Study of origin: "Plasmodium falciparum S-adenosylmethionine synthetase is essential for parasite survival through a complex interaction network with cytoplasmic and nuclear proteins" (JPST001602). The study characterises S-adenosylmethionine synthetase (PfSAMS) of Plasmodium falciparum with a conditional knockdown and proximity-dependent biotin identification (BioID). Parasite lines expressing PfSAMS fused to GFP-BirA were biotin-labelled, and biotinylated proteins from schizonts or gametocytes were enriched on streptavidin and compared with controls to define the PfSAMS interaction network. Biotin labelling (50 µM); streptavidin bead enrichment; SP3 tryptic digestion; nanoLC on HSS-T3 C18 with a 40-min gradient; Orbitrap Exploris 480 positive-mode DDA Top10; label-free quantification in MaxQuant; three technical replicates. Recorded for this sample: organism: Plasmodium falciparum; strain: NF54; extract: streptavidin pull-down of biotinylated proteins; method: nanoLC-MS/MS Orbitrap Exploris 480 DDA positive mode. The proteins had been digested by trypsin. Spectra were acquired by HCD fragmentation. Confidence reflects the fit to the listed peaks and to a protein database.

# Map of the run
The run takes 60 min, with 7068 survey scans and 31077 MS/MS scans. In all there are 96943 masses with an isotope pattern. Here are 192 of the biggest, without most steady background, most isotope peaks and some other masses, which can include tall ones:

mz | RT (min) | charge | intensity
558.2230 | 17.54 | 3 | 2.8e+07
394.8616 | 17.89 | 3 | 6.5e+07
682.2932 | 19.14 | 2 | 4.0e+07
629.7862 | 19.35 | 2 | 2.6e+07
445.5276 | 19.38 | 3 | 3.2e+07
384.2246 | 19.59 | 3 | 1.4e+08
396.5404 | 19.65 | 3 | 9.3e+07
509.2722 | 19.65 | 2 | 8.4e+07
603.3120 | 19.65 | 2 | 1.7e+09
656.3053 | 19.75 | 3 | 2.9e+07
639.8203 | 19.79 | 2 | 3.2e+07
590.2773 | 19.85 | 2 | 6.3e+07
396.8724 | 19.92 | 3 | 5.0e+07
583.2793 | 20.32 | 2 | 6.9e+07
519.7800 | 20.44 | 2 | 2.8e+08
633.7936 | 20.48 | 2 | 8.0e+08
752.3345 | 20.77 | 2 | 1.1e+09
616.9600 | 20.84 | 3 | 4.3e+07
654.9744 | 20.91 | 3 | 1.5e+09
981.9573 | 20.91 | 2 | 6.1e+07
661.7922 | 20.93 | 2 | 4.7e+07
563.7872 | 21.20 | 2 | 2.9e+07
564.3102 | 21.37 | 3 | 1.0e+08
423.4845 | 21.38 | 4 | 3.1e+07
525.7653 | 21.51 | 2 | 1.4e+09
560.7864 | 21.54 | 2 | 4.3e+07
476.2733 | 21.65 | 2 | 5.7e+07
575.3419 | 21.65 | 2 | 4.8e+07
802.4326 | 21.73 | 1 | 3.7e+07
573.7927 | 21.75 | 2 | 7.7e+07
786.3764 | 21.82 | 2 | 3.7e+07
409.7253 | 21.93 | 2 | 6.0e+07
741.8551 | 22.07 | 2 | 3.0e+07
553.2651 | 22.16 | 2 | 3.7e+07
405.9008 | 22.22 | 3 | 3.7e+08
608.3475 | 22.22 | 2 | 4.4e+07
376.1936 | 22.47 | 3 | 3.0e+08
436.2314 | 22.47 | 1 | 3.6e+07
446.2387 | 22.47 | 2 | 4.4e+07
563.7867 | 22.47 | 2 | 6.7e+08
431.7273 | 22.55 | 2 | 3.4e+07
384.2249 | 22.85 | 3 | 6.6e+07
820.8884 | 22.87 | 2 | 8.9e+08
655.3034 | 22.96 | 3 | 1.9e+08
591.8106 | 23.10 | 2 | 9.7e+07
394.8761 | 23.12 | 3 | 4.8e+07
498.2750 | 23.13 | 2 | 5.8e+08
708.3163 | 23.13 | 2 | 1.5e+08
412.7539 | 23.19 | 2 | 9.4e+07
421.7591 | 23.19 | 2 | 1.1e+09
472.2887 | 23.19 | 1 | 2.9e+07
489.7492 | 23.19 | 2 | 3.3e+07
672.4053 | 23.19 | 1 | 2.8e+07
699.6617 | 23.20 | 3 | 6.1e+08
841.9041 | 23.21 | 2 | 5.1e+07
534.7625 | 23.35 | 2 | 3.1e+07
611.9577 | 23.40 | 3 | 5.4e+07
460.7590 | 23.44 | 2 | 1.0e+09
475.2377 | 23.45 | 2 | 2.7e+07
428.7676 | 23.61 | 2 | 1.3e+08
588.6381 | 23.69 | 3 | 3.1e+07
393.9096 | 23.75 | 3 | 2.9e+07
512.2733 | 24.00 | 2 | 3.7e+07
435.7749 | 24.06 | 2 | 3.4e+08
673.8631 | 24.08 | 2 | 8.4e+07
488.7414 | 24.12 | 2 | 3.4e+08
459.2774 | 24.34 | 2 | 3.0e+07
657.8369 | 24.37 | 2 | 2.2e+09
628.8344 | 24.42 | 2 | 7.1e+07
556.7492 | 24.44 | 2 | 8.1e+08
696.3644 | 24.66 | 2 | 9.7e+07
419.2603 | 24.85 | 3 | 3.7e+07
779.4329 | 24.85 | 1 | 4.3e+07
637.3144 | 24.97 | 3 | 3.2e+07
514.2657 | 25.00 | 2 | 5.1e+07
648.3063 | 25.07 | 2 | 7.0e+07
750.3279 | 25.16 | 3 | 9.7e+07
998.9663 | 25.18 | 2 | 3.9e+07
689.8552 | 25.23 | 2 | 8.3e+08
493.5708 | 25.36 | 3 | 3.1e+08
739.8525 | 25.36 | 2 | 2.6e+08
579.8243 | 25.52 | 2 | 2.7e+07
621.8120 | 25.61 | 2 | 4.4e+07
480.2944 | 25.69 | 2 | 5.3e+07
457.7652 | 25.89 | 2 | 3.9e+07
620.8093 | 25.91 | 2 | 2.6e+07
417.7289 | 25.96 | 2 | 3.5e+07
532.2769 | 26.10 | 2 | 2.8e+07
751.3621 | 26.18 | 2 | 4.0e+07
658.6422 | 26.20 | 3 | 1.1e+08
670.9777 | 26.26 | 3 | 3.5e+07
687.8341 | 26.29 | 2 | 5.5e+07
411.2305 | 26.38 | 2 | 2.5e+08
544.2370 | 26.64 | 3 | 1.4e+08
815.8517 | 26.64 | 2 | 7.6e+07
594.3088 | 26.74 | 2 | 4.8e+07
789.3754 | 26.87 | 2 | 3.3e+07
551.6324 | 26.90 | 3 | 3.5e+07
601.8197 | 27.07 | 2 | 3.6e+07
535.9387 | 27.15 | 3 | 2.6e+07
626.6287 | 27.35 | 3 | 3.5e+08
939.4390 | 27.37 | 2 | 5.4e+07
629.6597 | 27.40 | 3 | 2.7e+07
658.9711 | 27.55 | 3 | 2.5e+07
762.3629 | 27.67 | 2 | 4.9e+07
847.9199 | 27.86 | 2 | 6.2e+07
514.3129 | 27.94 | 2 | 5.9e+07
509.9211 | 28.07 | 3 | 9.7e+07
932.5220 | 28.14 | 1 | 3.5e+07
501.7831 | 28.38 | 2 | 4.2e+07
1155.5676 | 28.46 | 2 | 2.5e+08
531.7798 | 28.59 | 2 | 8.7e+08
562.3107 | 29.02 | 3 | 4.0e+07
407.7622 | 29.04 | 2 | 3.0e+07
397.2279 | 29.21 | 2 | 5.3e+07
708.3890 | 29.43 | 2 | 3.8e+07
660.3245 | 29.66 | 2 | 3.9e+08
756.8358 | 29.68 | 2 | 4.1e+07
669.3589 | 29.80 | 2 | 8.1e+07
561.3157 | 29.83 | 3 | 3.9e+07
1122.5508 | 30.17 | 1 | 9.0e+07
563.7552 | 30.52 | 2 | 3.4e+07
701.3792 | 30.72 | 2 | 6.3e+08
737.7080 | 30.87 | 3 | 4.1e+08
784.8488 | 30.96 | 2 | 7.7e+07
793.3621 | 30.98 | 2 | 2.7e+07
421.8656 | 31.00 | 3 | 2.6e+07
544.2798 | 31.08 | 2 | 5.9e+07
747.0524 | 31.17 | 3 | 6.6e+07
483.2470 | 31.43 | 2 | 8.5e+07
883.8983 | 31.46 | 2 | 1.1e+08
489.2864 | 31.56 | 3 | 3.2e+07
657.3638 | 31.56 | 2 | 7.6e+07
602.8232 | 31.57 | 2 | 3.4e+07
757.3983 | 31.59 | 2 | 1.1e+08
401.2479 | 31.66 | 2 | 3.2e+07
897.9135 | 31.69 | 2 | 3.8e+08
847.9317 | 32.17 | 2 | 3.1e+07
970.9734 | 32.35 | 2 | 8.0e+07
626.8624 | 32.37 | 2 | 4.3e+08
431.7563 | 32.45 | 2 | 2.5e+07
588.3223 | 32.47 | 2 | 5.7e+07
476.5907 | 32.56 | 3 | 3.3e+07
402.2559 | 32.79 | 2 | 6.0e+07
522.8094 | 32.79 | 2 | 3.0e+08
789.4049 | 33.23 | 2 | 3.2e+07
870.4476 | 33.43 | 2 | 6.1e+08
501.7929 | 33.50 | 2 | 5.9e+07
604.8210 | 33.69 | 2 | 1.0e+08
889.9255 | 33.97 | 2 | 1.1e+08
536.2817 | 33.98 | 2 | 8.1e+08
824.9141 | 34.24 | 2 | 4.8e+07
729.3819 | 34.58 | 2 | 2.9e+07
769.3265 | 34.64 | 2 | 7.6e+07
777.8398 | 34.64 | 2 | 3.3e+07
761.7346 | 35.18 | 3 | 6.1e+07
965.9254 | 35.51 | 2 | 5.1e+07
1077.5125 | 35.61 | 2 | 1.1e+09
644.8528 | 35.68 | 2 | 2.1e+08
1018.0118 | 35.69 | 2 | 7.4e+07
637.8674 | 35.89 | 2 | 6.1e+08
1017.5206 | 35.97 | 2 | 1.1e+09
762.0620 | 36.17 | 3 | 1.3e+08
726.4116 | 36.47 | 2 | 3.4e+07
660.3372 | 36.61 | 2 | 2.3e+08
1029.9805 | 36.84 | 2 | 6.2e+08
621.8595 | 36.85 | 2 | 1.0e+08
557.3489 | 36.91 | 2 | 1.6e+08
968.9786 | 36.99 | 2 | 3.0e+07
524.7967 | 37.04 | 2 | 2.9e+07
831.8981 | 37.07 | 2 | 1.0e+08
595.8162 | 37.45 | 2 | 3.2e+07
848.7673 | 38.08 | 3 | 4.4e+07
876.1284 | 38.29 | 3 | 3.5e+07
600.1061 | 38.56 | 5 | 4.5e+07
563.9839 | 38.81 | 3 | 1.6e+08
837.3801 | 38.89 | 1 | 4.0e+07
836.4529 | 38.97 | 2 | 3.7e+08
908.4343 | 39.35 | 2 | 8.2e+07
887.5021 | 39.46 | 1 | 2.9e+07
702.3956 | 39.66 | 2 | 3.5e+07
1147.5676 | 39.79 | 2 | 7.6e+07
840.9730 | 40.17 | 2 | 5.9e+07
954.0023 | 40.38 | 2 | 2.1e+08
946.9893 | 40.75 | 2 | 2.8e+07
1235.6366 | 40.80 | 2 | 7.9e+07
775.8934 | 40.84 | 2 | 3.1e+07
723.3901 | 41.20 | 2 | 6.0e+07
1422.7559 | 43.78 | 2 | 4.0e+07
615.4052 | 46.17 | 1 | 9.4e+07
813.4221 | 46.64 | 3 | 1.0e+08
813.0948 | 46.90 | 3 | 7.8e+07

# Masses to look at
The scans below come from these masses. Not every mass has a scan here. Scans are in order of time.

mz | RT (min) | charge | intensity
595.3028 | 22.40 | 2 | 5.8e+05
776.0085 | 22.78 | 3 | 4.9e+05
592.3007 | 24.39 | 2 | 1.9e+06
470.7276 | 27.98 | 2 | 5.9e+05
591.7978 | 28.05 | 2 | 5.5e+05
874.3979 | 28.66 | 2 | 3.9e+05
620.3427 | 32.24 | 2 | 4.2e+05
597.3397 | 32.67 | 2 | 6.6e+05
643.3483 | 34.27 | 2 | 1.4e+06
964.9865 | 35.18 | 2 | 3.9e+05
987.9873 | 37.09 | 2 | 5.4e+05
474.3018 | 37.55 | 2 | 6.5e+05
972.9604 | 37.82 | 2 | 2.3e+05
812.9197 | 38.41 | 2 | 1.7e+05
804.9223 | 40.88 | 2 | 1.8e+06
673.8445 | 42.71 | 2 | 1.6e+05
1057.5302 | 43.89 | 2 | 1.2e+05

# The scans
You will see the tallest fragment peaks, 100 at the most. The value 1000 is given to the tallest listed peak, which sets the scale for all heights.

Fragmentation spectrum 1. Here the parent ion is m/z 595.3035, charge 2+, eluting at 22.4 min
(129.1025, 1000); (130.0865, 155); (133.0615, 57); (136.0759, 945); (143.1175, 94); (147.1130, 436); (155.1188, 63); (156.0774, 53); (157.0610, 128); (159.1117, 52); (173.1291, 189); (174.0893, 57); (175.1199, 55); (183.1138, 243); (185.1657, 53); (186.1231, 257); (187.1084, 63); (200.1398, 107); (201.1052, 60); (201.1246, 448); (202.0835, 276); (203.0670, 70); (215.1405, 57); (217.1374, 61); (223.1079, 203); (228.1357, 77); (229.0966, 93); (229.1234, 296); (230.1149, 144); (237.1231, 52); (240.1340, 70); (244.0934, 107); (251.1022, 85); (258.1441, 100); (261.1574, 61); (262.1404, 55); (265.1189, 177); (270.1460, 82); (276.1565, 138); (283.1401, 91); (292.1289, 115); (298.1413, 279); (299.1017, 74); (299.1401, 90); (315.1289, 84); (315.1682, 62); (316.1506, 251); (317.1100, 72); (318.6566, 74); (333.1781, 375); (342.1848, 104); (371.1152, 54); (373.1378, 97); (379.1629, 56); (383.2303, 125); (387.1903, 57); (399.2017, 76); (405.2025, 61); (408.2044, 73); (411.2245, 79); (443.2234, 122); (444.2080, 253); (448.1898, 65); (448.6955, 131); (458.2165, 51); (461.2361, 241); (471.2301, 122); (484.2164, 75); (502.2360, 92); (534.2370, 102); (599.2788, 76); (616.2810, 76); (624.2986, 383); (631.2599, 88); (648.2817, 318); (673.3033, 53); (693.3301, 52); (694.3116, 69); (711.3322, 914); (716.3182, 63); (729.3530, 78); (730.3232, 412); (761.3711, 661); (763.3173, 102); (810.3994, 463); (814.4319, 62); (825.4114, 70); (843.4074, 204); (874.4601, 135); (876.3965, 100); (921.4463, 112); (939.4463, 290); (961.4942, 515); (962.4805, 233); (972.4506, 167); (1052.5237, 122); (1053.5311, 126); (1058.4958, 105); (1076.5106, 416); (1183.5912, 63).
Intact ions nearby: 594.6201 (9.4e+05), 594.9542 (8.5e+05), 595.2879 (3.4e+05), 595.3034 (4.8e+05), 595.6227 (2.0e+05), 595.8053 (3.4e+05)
Assignment: IDSIINEEEK
Confidence in the match: confident, 99%
Peak assignments:
129.1025: y1-18
130.0865: y1-17
147.1130: y1
201.1246: a2
258.1441: y2-18
276.1565: y2
298.1413: b3-18
316.1506: b3
373.1378: NEE internal
387.1903: y3-18
405.2025: y3
411.2245: b4-18
534.2370: y4
631.2599: y5-17
648.2817: y5
761.3711: y6
874.4601: y7
961.4942: y8
1058.4958: y9-18
1076.5106: y9

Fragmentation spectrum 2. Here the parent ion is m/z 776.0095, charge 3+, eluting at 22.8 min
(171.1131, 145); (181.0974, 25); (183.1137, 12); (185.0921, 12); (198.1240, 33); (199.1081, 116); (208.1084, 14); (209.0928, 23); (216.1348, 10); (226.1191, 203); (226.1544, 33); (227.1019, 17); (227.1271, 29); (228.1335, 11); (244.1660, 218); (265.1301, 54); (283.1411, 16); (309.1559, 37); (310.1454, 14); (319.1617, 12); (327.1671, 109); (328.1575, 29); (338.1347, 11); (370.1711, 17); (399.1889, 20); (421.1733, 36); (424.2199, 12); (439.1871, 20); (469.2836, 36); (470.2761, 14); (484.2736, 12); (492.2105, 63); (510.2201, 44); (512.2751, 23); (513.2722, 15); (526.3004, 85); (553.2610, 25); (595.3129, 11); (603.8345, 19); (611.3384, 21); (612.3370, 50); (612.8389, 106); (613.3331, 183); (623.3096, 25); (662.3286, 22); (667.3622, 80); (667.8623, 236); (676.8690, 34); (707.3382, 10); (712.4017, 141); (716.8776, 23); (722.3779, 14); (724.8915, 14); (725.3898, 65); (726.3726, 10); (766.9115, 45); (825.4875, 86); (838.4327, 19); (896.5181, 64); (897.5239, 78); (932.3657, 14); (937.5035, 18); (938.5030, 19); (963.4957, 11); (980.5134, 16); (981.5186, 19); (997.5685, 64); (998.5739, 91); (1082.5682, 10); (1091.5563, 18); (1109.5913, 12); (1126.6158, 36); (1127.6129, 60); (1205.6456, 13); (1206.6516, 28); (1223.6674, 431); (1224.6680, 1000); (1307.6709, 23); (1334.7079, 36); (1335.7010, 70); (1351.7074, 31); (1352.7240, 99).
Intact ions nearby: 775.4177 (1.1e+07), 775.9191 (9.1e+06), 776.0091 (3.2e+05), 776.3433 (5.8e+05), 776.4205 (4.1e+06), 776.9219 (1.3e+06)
Assignment: LNNMNTNHIENVGDDYYGDK
Confidence in the match: tentative, 60%
Peak assignments:
228.1335: b2
319.1617: y3
932.3657: y8
Further peaks fit a co-eluting peptide: TPQPETAIVSGPQPK (2+, m/z 775.42): b2 199.1081, y2 244.1660, b3 327.1671, b4 424.2199, y5 526.3004, b5 553.2610, y6 613.3331, y7 712.4017, y8 825.4875, b8 838.4327, y9 896.5181, b9 937.5035, y10 997.5685, y11 1126.6158, y12 1223.6674

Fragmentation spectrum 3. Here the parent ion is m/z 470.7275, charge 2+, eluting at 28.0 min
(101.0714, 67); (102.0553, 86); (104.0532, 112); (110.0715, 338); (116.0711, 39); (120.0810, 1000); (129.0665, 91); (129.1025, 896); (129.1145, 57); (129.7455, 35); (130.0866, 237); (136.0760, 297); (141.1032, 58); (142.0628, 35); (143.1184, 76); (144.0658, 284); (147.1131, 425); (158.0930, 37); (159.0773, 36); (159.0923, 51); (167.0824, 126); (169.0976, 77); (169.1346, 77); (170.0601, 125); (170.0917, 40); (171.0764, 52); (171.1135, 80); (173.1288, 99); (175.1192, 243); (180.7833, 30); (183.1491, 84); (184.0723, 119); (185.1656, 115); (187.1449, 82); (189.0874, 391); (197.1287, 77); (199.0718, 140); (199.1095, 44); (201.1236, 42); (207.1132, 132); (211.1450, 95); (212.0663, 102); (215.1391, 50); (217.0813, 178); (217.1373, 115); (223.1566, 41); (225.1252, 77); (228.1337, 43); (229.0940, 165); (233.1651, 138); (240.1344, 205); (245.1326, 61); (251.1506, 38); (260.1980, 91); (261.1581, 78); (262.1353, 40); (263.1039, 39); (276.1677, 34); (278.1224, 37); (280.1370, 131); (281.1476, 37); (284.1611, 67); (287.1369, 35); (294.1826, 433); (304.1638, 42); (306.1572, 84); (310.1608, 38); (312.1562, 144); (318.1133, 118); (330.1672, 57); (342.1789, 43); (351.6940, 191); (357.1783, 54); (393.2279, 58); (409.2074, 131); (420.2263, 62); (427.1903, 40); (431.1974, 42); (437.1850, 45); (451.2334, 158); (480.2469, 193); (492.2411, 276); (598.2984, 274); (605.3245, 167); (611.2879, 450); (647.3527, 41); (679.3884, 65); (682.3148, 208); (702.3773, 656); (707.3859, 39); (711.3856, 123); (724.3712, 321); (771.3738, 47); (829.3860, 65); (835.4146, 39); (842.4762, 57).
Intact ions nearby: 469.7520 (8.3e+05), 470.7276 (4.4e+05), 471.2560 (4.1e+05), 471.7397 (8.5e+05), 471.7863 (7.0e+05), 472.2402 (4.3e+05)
Assignment: DTLMADFK
Confidence in the match: confident, 99%
Peak assignments:
104.0532: Imm-M
120.0810: Imm-F
129.1025: y1-18
130.0866: y1-17
147.1131: y1
189.0874: a2
199.0718: b2-18
217.0813: b2
294.1826: y2
312.1562: b3-18
318.1133: MAD internal
330.1672: b3
409.2074: y3
431.1974: LMAD internal
480.2469: y4
611.2879: y5
724.3712: y6

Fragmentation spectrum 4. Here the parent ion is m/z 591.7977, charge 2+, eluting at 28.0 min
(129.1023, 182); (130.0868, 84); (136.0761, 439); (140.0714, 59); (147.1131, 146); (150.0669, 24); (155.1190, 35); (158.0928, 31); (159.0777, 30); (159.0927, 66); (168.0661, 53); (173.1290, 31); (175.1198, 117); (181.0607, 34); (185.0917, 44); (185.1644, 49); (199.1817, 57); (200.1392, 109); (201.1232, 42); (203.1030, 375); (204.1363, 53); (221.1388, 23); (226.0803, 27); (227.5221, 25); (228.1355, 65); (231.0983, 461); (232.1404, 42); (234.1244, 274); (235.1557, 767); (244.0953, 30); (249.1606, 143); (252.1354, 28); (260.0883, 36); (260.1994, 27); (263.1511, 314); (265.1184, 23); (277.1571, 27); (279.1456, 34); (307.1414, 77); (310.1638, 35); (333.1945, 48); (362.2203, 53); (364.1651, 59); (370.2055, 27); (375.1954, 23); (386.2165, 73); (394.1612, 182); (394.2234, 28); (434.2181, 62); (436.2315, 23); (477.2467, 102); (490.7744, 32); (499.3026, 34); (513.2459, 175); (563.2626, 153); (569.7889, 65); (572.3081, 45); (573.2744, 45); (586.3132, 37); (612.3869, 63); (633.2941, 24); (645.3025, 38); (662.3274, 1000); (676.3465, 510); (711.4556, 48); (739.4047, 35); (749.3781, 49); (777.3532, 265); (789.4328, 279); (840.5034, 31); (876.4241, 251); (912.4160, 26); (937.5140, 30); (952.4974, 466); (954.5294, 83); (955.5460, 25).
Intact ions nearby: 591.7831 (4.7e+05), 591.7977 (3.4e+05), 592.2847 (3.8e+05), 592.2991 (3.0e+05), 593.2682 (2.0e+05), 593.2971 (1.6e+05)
Assignment: TEYILEQMR
Confidence in the match: confident, 99%
Peak assignments:
136.0761: Imm-Y
158.0928: y1-17
175.1198: y1
203.1030: a2
231.0983: b2
386.2165: y6-18^2+
394.1612: b3
434.2181: y3
563.2626: y4
676.3465: y5
749.3781: b6
789.4328: y6
952.4974: y7

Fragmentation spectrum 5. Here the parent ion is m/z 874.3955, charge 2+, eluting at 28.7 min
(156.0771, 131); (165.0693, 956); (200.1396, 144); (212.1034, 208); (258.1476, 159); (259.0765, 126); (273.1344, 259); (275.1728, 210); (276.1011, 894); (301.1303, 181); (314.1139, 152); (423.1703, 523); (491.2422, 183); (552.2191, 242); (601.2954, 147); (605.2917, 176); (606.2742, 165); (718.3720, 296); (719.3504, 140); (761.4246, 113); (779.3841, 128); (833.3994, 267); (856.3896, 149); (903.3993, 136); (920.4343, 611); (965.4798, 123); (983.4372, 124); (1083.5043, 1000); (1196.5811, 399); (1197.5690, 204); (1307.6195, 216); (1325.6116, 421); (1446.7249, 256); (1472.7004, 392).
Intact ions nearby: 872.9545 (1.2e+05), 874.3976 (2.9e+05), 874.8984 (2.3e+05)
Assignment: M[+15.9949]QFELYSDLNSEQK
Confidence in the match: confident, 99%
Peak assignments:
212.1034: b2-64
258.1476: y2-17
259.0765: b2-17
275.1728: y2
276.1011: b2
423.1703: b3
491.2422: y4
552.2191: b4
601.2954: b5-64
605.2917: y5
718.3720: y6
833.3994: y7
903.3993: y8-17
920.4343: y8
1083.5043: y9
1196.5811: y10
1307.6195: y11-18
1325.6116: y11
1472.7004: y12

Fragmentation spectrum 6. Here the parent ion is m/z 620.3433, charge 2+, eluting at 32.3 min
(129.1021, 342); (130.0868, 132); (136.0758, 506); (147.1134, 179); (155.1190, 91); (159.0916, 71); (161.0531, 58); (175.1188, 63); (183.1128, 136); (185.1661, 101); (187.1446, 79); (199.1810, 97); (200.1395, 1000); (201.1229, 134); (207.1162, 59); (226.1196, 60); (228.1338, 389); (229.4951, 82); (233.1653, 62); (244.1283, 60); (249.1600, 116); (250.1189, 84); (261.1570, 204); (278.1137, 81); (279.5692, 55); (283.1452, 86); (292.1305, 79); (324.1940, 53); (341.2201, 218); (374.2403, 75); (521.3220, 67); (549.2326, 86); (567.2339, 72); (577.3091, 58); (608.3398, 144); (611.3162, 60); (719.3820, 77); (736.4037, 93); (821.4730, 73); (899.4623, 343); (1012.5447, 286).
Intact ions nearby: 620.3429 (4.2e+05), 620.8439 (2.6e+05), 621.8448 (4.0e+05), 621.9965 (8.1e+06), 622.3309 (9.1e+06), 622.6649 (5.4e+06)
Assignment: NLLYQSFINK
Confidence in the match: confident, 99%
Peak assignments:
129.1021: y1-18
130.0868: y1-17
136.0758: Imm-Y
147.1134: y1
200.1395: a2
228.1338: b2
244.1283: y2-17
261.1570: y2
292.1305: YQ internal
324.1940: b3-17
341.2201: b3
374.2403: y3
608.3398: y5
719.3820: b6
736.4037: y6
899.4623: y7
1012.5447: y8

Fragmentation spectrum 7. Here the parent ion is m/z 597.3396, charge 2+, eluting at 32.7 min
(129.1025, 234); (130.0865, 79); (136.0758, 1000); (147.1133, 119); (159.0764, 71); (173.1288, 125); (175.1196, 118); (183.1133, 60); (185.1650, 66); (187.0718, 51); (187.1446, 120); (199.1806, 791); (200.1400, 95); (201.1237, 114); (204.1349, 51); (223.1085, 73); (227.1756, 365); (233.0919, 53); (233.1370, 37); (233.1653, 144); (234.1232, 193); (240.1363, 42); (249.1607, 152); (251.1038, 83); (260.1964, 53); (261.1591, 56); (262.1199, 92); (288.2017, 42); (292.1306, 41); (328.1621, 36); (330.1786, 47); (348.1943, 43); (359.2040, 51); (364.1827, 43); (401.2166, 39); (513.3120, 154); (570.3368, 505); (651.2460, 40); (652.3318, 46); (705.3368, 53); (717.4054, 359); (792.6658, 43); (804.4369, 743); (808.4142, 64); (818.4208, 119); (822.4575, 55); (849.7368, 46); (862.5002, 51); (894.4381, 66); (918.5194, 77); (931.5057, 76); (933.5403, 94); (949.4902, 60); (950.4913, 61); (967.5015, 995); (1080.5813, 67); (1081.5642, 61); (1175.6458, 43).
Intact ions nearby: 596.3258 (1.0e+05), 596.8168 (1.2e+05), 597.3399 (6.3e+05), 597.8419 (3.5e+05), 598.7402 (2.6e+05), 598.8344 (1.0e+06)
Assignment: LLYSFGPQIR
Confidence in the match: confident, 99%
Peak assignments:
136.0758: Imm-Y
175.1196: y1
199.1806: a2
223.1085: YS-28 internal
227.1756: b2
233.0919: YS-18 internal
251.1038: YS internal
288.2017: y2
292.1306: SFG internal
359.2040: y6^2+
513.3120: y4
570.3368: y5
717.4054: y6
804.4369: y7
949.4902: y8-18
950.4913: y8-18 isotope
967.5015: y8
1080.5813: y9

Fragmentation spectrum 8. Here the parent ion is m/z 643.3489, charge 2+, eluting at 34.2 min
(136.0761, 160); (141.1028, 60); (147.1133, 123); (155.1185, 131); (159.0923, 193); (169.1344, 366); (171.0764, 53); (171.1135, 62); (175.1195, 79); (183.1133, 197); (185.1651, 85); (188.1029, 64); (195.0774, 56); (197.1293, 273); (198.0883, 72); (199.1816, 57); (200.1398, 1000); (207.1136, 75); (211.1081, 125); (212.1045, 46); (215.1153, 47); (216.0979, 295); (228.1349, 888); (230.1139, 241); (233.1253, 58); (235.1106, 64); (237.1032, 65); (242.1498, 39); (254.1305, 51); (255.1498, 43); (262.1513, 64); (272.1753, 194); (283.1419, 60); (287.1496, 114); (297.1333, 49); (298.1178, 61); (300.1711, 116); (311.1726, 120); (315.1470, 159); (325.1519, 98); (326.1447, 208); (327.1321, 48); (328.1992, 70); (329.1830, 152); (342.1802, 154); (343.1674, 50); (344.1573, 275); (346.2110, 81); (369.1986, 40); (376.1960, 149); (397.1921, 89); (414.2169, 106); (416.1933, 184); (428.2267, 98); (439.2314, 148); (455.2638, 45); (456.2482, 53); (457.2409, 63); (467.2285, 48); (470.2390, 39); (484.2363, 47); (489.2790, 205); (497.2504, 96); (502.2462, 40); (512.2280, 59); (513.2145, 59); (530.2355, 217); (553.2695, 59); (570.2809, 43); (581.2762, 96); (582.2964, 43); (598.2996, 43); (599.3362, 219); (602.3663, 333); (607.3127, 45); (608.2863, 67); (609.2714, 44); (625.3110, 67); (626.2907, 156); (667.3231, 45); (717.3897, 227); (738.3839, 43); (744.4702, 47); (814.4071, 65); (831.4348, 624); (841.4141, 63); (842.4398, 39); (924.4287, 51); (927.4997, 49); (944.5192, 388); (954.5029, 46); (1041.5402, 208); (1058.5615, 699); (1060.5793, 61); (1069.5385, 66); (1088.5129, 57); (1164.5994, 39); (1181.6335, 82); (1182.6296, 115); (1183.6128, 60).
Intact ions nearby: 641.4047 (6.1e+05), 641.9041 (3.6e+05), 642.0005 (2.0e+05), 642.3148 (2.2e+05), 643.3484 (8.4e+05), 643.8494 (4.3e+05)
Assignment: NLNLNDILNSR
Confidence in the match: leaning, 70%
Competing matches: NLNLNDIINSR (doubtful, 30%)
I/L variants: identical fragment masses.
Peak assignments under the best match:
175.1195: y1
200.1398: a2
211.1081: b2-17
228.1349: b2
262.1513: y2
325.1519: b3-17
342.1802: b3
376.1960: y3
455.2638: b4
456.2482: LNDI internal
489.2790: y4
602.3663: y5
717.3897: y6
814.4071: y7-17
831.4348: y7
927.4997: y8-17
944.5192: y8
1041.5402: y9-17
1058.5615: y9

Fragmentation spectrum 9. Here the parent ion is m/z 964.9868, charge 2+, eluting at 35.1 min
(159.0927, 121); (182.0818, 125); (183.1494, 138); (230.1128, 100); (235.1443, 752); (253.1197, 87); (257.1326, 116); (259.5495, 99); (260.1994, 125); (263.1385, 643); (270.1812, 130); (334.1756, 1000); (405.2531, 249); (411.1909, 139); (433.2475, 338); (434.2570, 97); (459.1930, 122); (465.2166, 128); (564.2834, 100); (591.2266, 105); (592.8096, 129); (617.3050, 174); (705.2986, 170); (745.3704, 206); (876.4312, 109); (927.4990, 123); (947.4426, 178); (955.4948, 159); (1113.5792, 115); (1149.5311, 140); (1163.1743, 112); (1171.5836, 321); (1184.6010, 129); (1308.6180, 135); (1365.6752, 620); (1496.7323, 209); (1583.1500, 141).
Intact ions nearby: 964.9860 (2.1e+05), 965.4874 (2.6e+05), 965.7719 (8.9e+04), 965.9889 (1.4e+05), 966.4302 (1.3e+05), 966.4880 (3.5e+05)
Assignment: YVAVMPPHIGDQPLTGAY
Confidence in the match: confident, 99%
Peak assignments:
182.0818: y1
230.1128: TGA internal
235.1443: a2
253.1197: y2
263.1385: b2
270.1812: VAV internal
334.1756: b3
405.2531: a4
411.1909: y4
433.2475: b4
564.2834: b5
617.3050: PPHIGD internal
1171.5836: y11
1308.6180: b12
1365.6752: y13
1496.7323: y14

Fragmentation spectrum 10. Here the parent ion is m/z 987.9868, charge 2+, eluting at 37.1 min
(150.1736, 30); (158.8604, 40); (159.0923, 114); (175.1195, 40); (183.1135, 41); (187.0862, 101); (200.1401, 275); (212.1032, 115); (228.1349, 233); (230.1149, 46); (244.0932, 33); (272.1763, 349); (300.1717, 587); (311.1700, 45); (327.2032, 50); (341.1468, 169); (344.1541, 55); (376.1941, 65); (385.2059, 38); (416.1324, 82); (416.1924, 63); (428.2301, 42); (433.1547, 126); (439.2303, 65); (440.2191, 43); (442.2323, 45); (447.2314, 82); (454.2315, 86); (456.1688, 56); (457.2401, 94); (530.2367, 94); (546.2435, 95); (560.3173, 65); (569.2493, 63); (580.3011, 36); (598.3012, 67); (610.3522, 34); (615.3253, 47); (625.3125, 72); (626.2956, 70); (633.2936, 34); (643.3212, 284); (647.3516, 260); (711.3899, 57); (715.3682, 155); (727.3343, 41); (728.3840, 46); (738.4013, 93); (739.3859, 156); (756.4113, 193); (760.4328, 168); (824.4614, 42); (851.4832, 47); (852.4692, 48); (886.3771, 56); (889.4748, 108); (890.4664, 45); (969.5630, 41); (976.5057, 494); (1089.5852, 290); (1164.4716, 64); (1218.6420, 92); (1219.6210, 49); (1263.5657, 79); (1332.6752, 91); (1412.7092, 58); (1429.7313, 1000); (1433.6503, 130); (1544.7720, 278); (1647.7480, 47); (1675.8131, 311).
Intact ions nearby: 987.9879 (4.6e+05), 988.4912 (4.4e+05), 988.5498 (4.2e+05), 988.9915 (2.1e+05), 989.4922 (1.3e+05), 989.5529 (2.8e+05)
Assignment: IWMDPNEISEISLANSR
Confidence in the match: confident, 99%
Peak assignments:
159.0923: Imm-W
175.1195: y1
212.1032: PN internal
244.0932: NE internal
272.1763: a2
300.1717: b2
341.1468: PNE internal
376.1941: y3
433.1547: WMD internal
447.2314: y4
454.2315: PNEI internal
546.2435: b4
560.3173: y5
647.3516: y6
715.3682: y13^2+
760.4328: y7
886.3771: b7
889.4748: y8
976.5057: y9
1089.5852: y10
1218.6420: y11
1332.6752: y12
1412.7092: y13-17
1429.7313: y13
1544.7720: y14
1675.8131: y15

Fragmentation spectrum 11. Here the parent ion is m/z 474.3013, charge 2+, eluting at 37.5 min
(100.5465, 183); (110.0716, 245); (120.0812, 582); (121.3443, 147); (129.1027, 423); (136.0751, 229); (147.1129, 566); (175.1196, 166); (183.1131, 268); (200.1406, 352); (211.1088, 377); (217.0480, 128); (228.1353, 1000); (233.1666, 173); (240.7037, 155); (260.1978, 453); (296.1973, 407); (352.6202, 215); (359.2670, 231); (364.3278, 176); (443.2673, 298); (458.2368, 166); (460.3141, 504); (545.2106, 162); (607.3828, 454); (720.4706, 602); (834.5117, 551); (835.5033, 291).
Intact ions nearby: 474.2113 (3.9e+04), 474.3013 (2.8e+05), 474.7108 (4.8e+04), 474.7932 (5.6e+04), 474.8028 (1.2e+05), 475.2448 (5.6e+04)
Assignment: LNIFTVIK
Confidence in the match: confident, 99%
Peak assignments:
120.0812: Imm-F
129.1027: y1-18
147.1129: y1
200.1406: a2
211.1088: b2-17
228.1353: b2
260.1978: y2
359.2670: y3
460.3141: y4
607.3828: y5
720.4706: y6
834.5117: y7

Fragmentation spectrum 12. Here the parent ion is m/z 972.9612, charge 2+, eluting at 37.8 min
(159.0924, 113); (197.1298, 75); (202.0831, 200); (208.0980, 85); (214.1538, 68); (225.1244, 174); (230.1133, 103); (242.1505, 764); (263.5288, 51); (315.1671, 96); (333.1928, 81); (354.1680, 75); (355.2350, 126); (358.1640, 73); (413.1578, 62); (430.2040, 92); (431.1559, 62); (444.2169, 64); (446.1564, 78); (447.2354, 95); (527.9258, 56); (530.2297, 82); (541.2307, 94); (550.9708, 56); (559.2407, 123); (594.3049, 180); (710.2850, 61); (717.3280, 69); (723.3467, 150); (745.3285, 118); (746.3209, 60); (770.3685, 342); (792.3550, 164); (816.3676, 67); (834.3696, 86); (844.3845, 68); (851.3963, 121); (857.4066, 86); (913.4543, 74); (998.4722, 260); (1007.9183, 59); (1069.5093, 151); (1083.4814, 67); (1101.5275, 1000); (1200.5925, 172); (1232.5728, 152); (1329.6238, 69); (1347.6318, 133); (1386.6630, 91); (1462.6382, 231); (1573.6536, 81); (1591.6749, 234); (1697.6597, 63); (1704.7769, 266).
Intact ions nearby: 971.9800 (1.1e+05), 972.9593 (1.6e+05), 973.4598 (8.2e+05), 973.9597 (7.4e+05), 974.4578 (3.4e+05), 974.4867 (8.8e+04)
Assignment: SNIDEWVPFSPEYAYK
Confidence in the match: fairly confident, 90%
Peak assignments:
159.0924: Imm-W
202.0831: b2
315.1671: b3
358.1640: IDE internal
431.1559: DEW internal
530.2297: DEWV internal
541.2307: b5-18
559.2407: b5
745.3285: b6
770.3685: y6
844.3845: b7
857.4066: y7
1101.5275: y9
1200.5925: y10
1386.6630: y11
Further peaks fit a co-eluting peptide: LQLEDDYAFQEFNWK (2+, m/z 973.46): b2 242.1505, y2 333.1928, b3 355.2350, y3 447.2354, y4 594.3049, y5 723.3467, y7 998.4722, y8 1069.5093, y9 1232.5728, y11 1462.6382, y12 1591.6749

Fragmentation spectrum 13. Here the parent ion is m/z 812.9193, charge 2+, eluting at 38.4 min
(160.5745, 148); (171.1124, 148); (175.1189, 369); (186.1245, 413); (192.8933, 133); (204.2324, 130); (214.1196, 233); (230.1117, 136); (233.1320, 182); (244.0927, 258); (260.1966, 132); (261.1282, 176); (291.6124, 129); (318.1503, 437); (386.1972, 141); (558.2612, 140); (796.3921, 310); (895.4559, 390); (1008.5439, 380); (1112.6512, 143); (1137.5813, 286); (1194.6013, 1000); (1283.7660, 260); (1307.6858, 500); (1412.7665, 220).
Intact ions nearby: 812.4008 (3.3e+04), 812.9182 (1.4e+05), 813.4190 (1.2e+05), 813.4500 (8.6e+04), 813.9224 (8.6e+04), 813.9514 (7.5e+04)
Assignment: GLM[+15.9949]LGEIVDEYTIR
Confidence in the match: confident, 99%
Peak assignments:
171.1124: b2
175.1189: y1
233.1320: LM[+15.9949]-28 internal
261.1282: LM[+15.9949] internal
318.1503: b3
796.3921: y6
895.4559: y7
1008.5439: y8
1137.5813: y9
1194.6013: y10
1307.6858: y11

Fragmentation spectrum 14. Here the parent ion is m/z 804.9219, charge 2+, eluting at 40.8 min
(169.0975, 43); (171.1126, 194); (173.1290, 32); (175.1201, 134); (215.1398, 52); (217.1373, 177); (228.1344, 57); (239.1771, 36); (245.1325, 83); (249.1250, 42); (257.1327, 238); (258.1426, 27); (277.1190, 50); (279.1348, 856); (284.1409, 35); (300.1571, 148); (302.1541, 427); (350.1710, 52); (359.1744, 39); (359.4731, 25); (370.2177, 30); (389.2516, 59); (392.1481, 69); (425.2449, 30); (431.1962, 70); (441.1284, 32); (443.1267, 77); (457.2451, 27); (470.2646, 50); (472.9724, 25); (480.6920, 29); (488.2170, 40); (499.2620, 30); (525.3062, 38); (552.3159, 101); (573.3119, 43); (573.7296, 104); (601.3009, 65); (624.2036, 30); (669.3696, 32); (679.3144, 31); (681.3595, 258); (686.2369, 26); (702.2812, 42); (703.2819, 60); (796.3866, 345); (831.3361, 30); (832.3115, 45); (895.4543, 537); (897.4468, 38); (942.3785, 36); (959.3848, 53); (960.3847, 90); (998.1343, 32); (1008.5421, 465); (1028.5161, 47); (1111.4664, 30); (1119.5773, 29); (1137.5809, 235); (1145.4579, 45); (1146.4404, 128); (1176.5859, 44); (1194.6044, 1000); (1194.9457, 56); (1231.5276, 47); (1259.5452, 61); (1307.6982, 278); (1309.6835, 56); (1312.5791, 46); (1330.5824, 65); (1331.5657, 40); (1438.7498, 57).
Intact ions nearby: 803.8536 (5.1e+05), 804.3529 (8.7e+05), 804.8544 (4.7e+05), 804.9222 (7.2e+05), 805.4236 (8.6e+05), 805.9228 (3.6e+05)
Against scan 13, this peptide measures about 15.99 Da lighter. Shared peaks include that scan's b2, y1, y6, y7, y8, y9, y10 and y11. Moved by the same mass: that scan's b3 to 302.1541.
Assignment: GLMLGEIVDEYTIR
Confidence in the match: confident, 99%
Peak assignments:
171.1126: b2
175.1201: y1
215.1398: TI internal
217.1373: LM-28 internal
245.1325: LM internal
284.1409: b3-18
300.1571: LGE internal
302.1541: b3
389.2516: y3
431.1962: MLGE internal
552.3159: y4
573.3119: a6
601.3009: b6
681.3595: y5
796.3866: y6
895.4543: y7
1008.5421: y8
1119.5773: y9-18
1137.5809: y9
1176.5859: y10-18
1194.6044: y10
1307.6982: y11

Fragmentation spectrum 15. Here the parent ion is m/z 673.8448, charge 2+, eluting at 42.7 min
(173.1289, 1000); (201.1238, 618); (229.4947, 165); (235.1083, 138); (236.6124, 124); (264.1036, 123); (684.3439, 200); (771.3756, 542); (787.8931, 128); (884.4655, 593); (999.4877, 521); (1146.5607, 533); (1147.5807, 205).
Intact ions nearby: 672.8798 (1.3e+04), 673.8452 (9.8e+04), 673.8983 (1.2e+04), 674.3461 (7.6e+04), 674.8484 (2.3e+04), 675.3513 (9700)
Assignment: SLFDLSNFTFR
Confidence in the match: confident, 99%
Peak assignments:
173.1289: a2
201.1238: b2
684.3439: y5
771.3756: y6
884.4655: y7
999.4877: y8
1146.5607: y9

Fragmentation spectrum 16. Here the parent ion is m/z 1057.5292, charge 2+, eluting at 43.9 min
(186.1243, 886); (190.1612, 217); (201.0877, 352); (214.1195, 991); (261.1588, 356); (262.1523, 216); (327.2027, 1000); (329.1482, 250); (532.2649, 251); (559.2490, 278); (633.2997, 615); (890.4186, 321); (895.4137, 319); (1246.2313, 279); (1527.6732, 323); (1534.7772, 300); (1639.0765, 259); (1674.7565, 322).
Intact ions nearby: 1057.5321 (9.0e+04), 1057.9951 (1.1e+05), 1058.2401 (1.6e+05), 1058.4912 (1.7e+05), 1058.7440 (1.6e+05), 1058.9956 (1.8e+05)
Assignment: NVILFEENIFDNYLENK
Confidence in the match: fairly confident, 90%
Peak assignments:
186.1243: a2
214.1195: b2
261.1588: y2
327.2027: b3
895.4137: y7
1527.6732: y12
1674.7565: y13

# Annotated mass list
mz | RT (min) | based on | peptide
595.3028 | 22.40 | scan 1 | IDSIINEEEK
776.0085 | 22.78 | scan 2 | LNNMNTNHIENVGDDYYGDK (uncertain)
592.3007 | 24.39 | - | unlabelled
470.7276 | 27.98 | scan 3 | DTLMADFK
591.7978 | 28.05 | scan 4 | TEYILEQMR
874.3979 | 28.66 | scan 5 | M[+15.9949]QFELYSDLNSEQK
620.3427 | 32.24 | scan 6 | NLLYQSFINK
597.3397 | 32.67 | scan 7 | LLYSFGPQIR
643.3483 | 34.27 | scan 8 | NLNLNDILNSR (I or L uncertain)
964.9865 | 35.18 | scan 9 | YVAVMPPHIGDQPLTGAY
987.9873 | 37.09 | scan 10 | IWMDPNEISEISLANSR
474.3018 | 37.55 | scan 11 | LNIFTVIK
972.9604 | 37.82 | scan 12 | SNIDEWVPFSPEYAYK
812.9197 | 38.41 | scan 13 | GLM[+15.9949]LGEIVDEYTIR
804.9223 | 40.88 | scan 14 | GLMLGEIVDEYTIR
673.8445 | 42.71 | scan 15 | SLFDLSNFTFR
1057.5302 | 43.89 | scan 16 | NVILFEENIFDNYLENK